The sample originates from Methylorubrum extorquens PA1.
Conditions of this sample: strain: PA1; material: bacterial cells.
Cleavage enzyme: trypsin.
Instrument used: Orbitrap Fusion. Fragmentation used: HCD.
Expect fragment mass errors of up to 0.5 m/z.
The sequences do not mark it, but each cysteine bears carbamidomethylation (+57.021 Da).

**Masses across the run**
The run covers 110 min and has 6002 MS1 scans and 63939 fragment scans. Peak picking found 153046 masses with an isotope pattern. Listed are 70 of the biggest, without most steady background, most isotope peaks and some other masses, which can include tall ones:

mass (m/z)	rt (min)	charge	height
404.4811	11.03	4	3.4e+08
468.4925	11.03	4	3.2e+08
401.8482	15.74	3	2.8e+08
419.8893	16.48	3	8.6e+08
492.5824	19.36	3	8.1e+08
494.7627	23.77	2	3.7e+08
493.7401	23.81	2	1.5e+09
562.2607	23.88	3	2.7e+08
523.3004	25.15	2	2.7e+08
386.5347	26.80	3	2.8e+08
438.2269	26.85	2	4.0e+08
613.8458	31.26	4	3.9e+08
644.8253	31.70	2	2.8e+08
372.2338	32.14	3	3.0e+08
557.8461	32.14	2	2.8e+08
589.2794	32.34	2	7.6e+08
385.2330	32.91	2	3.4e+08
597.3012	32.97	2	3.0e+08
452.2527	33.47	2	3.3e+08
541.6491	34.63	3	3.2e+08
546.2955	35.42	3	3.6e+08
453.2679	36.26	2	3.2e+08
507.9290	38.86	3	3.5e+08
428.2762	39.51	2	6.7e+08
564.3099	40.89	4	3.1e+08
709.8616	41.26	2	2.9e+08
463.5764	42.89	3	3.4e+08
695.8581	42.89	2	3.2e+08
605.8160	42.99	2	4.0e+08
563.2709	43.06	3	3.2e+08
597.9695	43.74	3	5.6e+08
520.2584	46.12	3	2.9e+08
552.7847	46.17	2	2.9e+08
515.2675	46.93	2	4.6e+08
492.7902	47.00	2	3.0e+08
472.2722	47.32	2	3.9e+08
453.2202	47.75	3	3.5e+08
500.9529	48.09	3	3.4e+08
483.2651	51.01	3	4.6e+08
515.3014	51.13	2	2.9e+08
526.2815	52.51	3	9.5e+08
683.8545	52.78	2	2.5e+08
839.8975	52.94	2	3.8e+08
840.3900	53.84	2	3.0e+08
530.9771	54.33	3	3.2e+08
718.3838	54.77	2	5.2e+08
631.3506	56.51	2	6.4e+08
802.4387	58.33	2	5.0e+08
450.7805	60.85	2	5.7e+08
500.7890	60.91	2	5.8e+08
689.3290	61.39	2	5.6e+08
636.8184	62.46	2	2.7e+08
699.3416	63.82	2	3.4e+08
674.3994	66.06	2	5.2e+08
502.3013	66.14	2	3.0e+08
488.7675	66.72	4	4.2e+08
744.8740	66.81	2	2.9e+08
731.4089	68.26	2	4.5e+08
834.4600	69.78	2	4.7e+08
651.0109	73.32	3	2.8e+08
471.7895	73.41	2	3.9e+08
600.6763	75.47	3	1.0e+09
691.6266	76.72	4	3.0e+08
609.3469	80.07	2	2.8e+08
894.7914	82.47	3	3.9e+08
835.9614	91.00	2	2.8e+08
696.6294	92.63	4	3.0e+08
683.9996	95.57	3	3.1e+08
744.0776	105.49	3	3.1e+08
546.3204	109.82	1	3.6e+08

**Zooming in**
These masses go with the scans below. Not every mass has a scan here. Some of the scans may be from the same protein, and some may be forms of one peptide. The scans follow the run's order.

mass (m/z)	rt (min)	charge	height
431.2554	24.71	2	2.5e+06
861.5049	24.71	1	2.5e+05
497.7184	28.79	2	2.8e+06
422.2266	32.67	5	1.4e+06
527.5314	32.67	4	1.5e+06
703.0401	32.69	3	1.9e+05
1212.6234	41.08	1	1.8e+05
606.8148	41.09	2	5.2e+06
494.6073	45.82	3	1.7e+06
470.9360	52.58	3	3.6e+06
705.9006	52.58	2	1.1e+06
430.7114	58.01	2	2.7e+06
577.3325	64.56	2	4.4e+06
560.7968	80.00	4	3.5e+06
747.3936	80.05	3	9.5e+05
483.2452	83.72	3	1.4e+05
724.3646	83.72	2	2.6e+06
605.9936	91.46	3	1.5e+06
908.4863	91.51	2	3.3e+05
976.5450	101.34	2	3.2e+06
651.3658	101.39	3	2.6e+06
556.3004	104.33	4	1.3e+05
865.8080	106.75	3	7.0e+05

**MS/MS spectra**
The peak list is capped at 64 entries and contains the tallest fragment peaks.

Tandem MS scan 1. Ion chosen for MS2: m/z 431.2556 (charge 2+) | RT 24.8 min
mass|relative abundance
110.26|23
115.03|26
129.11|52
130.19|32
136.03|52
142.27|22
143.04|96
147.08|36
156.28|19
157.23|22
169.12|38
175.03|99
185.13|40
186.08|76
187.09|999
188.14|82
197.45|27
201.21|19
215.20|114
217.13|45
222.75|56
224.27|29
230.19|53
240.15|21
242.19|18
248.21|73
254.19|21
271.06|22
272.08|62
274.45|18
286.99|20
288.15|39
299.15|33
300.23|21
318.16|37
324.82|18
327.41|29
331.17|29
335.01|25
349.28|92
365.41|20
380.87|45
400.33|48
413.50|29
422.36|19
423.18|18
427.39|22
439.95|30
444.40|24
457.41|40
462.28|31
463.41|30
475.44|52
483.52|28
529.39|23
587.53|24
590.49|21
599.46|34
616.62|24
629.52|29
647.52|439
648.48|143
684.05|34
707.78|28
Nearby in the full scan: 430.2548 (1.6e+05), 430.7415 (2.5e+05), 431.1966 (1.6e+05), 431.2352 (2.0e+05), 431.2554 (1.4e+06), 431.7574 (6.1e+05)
Fragment assignments:
y1-H2O+	129.11
y1+	147.08
a2+	187.09
b2+	215.20
y2-H2O+	230.19
y2+	248.21
b3-H2O+	254.19
b3+	272.08
y3+	349.28
b4+	400.33
y4-H2O+	444.40
y4+	462.28
y5+	590.49
y6+	647.52
y6+ M+1	648.48
Suggested sequence: TLGQITTK 99%

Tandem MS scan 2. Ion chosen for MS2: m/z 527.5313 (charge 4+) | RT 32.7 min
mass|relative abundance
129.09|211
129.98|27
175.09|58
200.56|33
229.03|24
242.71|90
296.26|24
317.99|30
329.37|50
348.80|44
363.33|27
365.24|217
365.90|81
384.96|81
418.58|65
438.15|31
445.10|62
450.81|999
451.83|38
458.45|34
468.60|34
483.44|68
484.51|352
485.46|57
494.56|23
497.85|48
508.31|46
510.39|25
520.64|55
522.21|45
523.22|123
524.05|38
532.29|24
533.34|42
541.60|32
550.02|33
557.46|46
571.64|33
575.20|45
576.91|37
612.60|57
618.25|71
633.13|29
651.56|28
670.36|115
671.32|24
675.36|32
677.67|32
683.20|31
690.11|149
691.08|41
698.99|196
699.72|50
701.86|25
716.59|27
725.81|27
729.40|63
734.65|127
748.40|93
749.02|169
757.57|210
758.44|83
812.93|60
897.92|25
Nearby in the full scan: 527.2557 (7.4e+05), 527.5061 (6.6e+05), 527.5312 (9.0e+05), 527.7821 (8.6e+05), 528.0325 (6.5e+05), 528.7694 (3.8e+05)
Fragment assignments:
y1+	175.09
y4++	242.71
b5++	365.24
y7++	384.96
b3+	458.45
y4+	484.51
y4+ M+1	485.46
y9++	497.85
p-H2O++++	523.22
b9++	557.46
y5+	612.60
b11++	670.36
y13++ or b12-H2O++	690.11
b12++	698.99
b5+	729.40
b13++	748.40
Suggested sequence: WRDRDPSEAPEGVKPVIR 99%

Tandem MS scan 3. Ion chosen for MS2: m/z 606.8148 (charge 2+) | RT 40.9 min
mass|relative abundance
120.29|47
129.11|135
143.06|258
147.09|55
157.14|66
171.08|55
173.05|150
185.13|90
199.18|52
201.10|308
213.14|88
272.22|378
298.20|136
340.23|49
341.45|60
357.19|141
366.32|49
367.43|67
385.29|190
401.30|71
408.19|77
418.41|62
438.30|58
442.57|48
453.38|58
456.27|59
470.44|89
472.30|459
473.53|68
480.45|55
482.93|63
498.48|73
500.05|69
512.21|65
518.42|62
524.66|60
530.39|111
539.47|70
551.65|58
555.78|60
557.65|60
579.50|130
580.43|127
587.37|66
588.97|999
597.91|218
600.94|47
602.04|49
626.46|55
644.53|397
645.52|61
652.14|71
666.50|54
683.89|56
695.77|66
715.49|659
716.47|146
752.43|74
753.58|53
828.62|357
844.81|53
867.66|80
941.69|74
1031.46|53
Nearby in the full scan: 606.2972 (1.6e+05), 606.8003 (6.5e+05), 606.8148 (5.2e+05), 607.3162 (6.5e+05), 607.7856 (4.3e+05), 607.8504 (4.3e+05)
Fragment assignments:
y1-H2O+	157.14
a2+	173.05
b2+	201.10
b3+	272.22
a4+	357.19
b4-H2O+	367.43
b4+	385.29
y3+	401.30
a5+	470.44
y4+	472.30
b5-H2O+	480.45
b5+	498.48
y5+	587.37
p-H2O++	597.91
y6+	644.53
y6+ M+1	645.52
y7+	715.49
y7+ M+1	716.47
y8+	828.62
y9+	941.69
Suggested sequence: AEALLAGDAPER 99%

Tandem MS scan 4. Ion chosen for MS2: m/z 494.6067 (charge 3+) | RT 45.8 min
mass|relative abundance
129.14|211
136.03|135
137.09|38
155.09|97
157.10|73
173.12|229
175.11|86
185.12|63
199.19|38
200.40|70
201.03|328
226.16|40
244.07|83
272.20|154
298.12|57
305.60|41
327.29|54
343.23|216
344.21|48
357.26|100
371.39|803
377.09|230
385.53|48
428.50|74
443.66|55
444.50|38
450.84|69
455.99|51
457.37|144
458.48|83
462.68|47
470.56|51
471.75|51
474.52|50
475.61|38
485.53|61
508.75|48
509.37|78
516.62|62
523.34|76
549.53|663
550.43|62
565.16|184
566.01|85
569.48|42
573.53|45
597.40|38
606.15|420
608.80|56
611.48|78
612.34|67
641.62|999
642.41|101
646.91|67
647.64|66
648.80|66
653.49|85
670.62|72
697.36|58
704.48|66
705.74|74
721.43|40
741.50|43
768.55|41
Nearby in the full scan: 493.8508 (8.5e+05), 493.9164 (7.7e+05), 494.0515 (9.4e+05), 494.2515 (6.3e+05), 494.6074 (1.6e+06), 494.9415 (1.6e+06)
Fragment assignments:
a2+	173.12
y1+	175.11
b2+	201.03
a3+	244.07
b3+	272.20
a4+	357.26
b8++	371.39
y8++	457.37
y10++	549.53
y11++	606.15
y12++	641.62
y5-NH3+	653.49
Suggested sequence: AEALLAGDAPERLR 99%

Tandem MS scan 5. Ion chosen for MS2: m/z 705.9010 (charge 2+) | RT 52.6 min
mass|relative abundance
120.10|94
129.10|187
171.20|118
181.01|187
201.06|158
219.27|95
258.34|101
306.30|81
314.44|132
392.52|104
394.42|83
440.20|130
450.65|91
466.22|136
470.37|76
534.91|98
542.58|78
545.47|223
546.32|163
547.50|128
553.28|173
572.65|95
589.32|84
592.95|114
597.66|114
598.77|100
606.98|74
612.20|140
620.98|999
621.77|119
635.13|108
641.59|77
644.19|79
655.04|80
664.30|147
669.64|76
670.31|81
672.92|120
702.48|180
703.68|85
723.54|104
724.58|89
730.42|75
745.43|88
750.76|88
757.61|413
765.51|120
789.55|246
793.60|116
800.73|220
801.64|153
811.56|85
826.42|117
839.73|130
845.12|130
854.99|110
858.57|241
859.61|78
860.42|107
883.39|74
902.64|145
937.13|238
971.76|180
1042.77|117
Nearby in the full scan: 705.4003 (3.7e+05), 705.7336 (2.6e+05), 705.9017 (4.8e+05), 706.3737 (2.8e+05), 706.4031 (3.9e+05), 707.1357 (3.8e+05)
Fragment assignments:
y1-H2O+	129.10
b2+	171.20
b5+	440.20
y4+	545.47
b6+	553.28
y10++	572.65
y11++	620.98
y6+	757.61
y7+	858.57
y7+ M+1	859.61
y8+	971.76
y9+	1042.77
Suggested sequence: GLPTALTPDLREK 99%

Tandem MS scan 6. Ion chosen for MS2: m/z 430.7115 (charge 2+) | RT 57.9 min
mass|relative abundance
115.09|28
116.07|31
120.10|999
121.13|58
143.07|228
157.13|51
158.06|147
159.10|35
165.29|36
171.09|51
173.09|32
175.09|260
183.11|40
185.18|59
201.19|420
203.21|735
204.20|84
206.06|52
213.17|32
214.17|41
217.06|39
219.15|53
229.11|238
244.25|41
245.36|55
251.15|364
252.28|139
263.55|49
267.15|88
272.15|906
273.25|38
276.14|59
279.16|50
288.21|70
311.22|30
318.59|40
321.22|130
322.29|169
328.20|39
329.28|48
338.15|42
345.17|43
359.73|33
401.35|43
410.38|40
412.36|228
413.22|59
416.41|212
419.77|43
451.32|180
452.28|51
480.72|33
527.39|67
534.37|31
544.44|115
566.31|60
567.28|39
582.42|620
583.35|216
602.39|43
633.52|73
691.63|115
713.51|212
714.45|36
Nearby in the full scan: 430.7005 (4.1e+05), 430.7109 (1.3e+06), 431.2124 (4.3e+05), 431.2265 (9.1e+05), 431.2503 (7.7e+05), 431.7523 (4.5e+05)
Fragment assignments: no assignments
Suggested sequence: unassigned

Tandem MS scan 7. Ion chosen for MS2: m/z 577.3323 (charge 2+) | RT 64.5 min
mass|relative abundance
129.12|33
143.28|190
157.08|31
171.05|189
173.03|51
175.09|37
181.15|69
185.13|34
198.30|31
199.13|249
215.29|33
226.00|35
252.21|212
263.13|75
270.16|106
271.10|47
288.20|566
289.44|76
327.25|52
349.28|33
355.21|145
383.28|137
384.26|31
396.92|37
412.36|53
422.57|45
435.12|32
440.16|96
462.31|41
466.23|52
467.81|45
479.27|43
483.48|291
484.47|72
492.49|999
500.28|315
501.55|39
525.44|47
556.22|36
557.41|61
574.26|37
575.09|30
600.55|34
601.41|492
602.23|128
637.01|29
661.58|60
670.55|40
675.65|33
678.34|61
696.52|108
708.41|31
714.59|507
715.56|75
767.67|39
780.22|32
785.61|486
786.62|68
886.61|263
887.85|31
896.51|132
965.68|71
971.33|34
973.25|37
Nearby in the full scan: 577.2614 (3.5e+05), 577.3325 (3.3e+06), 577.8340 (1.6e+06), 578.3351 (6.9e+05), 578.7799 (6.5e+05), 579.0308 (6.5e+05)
Relative to scan 5, the neutral mass is about 257.14 Da lighter. Shared peaks include that scan's b2+ and b5+. Shifted by that mass: scan 5's y4+ to 288.20 (y2+ here), y6+ to 500.28 (y4+ here), y7+ to 601.41 (y5+ here), y8+ to 714.59 (y6+ here), y9+ to 785.61 (y7+ here).
Fragment assignments:
a2+	143.28
y1-H2O+	157.08
b2+	171.05
y1+	175.09
y2-H2O+	270.16
y2+	288.20
b5+	440.16
y9-H2O++ or y4-NH3+	483.48
y9++	492.49
y4+	500.28
y5+	601.41
y5+ M+1	602.23
y6-H2O+	696.52
y6+	714.59
y6+ M+1	715.56
y7+	785.61
y7+ M+1	786.62
y8+	886.61
y9-H2O+	965.68
Suggested sequence: GLPTALTPDLR 99%

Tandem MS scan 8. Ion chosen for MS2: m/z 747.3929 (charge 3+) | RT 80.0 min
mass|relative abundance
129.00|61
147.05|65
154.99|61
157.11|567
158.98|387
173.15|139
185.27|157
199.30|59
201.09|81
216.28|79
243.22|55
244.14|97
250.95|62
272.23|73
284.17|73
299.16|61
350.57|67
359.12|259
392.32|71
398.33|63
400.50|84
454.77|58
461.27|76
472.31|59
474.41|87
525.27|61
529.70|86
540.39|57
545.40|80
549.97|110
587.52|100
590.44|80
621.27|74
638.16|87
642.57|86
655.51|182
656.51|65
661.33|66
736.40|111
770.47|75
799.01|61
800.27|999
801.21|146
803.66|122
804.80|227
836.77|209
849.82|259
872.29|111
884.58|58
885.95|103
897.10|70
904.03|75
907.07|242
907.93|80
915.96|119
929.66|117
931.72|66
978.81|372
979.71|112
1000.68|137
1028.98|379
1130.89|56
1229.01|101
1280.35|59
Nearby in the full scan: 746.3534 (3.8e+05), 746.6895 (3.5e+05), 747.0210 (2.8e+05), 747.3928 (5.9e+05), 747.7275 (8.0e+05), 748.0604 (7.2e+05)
Fragment assignments:
a2+	157.11
W immonium	158.98
b2+	185.27
a4+	400.50
y5+	461.27
b6+	642.57
y7+	655.51
y7+ M+1	656.51
y16++	800.27
y17++	849.82
y18++	907.07
y10+	978.81
y10+ M+1	979.71
y20++	1028.98
y12+	1229.01
Suggested sequence: ALGWDVPAMAHIPLIHGADGAK 90%

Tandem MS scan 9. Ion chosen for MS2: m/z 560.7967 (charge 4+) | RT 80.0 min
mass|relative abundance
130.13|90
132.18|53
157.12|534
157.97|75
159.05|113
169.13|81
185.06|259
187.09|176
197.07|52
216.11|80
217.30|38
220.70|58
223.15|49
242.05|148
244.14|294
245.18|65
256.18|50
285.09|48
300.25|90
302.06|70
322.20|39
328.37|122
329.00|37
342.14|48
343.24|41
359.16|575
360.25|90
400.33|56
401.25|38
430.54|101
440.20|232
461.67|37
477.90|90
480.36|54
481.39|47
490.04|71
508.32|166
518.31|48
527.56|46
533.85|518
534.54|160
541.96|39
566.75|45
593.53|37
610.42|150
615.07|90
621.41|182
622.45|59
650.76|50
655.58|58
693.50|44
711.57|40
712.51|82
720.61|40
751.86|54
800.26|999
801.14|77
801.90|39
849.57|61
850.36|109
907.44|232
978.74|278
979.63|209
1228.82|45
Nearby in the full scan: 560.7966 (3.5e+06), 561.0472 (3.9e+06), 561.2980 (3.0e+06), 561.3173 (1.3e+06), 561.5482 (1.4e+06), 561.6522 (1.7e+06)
The same neutral mass as scan 8, at another charge and at about the same time. Shared peaks include scan 8's b2+, y12+, y16++, y17++ and y18++.
Fragment assignments:
y1-NH3+	130.13
a2+	157.12
W immonium	159.05
b2+	185.06
b3+	242.05
y7++	328.37
y14+++	477.90
y6+	518.31
y16+++	533.85
y12++	615.07
y16++	800.26
y17++	849.57
y18++	907.44
y12+	1228.82
Suggested sequence: ALGWDVPAMAHIPLIHGADGAK 99%

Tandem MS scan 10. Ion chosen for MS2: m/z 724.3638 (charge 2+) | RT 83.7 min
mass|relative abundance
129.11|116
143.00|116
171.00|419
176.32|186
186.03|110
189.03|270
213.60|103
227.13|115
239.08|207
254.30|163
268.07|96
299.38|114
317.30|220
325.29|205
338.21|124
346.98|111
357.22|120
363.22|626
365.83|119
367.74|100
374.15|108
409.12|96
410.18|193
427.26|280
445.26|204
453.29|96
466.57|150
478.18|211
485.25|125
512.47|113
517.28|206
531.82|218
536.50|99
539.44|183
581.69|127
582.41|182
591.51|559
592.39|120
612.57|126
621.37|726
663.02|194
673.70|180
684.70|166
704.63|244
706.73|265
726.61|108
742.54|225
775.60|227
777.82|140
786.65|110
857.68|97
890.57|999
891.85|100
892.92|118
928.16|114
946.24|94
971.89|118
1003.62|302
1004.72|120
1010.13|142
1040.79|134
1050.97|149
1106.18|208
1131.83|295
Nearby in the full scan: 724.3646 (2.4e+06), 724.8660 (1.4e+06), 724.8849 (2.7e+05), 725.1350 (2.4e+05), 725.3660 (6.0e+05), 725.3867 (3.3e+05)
Fragment assignments:
b2-H2O+	171.00
b2+	189.03
b3-H2O+	299.38
b3+	317.30
b4-NH3+	357.22
y3+	363.22
b4+	374.15
b5-H2O+	427.26
b5+	445.26
y4+	478.18
y5+	591.51
y5+ M+1	592.39
y6+	704.63
y7+	775.60
b9+	857.68
y8+	890.57
y9+	1003.62
y9+ M+1	1004.72
y11+	1131.83
Suggested sequence: STQGAIDAILDGMR 99%

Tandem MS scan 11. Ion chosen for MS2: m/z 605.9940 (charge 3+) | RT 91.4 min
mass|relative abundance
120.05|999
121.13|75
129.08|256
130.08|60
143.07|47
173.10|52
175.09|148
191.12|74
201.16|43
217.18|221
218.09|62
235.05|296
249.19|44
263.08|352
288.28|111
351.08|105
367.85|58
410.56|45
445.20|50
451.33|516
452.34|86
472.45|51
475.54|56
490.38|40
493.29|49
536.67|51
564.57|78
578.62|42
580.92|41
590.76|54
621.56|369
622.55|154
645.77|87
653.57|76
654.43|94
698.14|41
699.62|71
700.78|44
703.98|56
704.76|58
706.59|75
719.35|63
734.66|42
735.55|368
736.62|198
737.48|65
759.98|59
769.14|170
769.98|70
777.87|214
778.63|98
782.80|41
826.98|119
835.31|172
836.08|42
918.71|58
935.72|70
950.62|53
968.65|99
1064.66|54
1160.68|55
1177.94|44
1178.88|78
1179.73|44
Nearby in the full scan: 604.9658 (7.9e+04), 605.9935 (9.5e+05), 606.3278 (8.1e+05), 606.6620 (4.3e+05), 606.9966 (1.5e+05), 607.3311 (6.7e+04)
Fragment assignments:
F immonium	120.05
y1+	175.09
a2+	235.05
b2+	263.08
y2+	288.28
y3+	451.33
y3+ M+1	452.34
b4-H2O+	493.29
y4+	564.57
y5+	621.56
y5+ M+1	622.55
y11++	653.57
y12++	703.98
y6+	735.55
y6+ M+1	736.62
y13++	777.87
y14++	835.31
y8+	935.72
b8-H2O+	950.62
b8+	968.65
y10+	1177.94
Suggested sequence: FDFTKLESLNGLYIR 99%

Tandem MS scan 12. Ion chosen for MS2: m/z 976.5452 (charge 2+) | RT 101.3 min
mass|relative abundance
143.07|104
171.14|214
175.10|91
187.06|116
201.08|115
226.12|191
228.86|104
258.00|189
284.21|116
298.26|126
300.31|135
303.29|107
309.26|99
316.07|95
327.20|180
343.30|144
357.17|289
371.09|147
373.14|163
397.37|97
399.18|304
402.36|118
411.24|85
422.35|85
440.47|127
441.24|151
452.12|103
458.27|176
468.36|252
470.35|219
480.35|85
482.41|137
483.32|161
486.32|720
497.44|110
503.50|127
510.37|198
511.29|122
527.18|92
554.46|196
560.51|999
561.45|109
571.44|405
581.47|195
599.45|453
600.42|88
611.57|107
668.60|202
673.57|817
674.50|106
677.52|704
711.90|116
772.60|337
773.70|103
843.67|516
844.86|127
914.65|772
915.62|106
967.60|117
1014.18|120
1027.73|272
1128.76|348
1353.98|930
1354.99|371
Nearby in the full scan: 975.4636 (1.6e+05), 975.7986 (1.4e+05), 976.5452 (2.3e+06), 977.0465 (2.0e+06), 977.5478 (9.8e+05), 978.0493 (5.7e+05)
Fragment assignments:
b2+	171.14
y1+	175.10
b3+	284.21
y2+	303.29
b4+	399.18
y3+	402.36
b5+	470.35
y4+	503.50
y5+	560.51
y5+ M+1	561.45
a6+	571.44
b6-H2O+	581.47
b6+	599.45
b6+ M+1	600.42
y6+	673.57
y6+ M+1	674.50
y13++	677.52
y7+	772.60
y7+ M+1	773.70
y8+	843.67
y8+ M+1	844.86
y9+	914.65
y9+ M+1	915.62
p-H2O++	967.60
y10+	1027.73
y11+	1128.76
y13+	1353.98
y13+ M+1	1354.99
Suggested sequence: GLLDAEPQTLAAVIGTVQR 99%

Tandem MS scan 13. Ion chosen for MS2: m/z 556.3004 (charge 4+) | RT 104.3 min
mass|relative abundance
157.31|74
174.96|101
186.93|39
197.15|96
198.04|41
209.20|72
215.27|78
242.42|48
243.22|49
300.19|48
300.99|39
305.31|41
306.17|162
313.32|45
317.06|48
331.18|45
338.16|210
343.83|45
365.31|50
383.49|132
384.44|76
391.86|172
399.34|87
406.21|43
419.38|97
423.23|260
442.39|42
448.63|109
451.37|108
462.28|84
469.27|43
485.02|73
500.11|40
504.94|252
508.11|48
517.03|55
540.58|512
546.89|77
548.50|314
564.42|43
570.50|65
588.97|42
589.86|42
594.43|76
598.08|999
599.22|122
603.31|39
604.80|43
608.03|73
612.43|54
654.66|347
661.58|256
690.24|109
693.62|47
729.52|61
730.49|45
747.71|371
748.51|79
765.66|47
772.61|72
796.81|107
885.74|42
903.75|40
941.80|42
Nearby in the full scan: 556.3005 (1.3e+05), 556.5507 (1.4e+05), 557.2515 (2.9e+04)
Fragment assignments:
y1+	174.96
b4+	331.18
y7++	391.86
y8++	448.63
y9++	504.94
y10++	540.58
y11++	598.08
y12++	654.66
y13++	690.24
b8+	729.52
y14++	747.71
y15++	796.81
Suggested sequence: GSADSVLVDAIDAILPARGPER 99%

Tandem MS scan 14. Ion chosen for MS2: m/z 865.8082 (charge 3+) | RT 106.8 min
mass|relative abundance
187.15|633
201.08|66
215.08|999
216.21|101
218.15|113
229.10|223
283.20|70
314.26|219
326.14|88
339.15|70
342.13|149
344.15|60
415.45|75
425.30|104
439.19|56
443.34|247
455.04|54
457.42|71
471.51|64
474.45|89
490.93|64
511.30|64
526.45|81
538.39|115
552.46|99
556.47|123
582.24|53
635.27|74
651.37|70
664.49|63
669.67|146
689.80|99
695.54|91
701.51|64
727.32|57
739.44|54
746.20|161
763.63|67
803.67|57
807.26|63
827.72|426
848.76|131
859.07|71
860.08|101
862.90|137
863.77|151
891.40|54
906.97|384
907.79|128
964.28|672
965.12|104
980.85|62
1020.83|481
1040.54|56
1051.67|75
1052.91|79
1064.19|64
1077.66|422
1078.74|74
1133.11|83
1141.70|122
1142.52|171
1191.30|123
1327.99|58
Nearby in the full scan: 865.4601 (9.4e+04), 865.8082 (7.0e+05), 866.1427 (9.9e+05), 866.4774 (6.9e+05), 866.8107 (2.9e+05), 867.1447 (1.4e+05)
Fragment assignments:
a2+	187.15
b2+	215.08
y2+	218.15
b3+	314.26
b4-H2O+	425.30
b4+	443.34
y9++	490.93
y10++	526.45
b5-H2O+	538.39
y14+++	552.46
b5+	556.47
b6-H2O+	651.37
y12++	664.49
b6+	669.67
y7+	727.32
y13++	746.20
y14++	827.72
p-H2O+++	860.08
y15++	862.90
y16++	906.97
y17++	964.28
y9+	980.85
y18++	1020.83
y10+	1051.67
y20++	1141.70
y21++	1191.30
y12+	1327.99
Suggested sequence: TLVELLDSAYYLYAPRPLALDAK 99%

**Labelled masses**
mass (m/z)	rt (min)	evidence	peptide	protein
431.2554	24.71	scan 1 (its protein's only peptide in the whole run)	TLGQITTK	tatB (rests on one peptide)
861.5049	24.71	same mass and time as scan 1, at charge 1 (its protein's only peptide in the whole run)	TLGQITTK	tatB (rests on one peptide)
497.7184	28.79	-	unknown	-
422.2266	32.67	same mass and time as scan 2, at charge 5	WRDRDPSEAPEGVKPVIR	gltX1
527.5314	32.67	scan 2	WRDRDPSEAPEGVKPVIR	gltX1
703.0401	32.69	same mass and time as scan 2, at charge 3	WRDRDPSEAPEGVKPVIR	gltX1
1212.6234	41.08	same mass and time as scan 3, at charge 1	AEALLAGDAPER	gltX1
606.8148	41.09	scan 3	AEALLAGDAPER	gltX1
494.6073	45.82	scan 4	AEALLAGDAPERLR	gltX1
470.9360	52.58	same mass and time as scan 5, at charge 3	GLPTALTPDLREK	gltX1
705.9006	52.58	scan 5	GLPTALTPDLREK	gltX1
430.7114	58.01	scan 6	unknown	-
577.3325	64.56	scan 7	GLPTALTPDLR	gltX1
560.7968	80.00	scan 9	ALGWDVPAMAHIPLIHGADGAK	gltX1
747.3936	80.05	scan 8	ALGWDVPAMAHIPLIHGADGAK	gltX1
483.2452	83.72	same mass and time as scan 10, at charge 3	STQGAIDAILDGMR	gltX1
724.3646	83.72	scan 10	STQGAIDAILDGMR	gltX1
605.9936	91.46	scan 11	FDFTKLESLNGLYIR	gltX1
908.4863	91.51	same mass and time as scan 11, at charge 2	FDFTKLESLNGLYIR	gltX1
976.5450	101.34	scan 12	GLLDAEPQTLAAVIGTVQR	HIT family protein (A0A1S1P5V0)
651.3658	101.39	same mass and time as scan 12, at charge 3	GLLDAEPQTLAAVIGTVQR	HIT family protein (A0A1S1P5V0)
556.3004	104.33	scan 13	GSADSVLVDAIDAILPARGPER	gltX1
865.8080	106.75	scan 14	TLVELLDSAYYLYAPRPLALDAK	gltX1

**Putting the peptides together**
- Scans 2, 3, 4, 5, 7, 8, 9, 10, 11, 13 and 14: 10 peptides of Glutamate--tRNA ligase 1 (gltX1, A9W910, Methylorubrum extorquens). These scans cover residues 51-64, 127-144, 219-240, 301-350 and 364-400 of its 474 residues.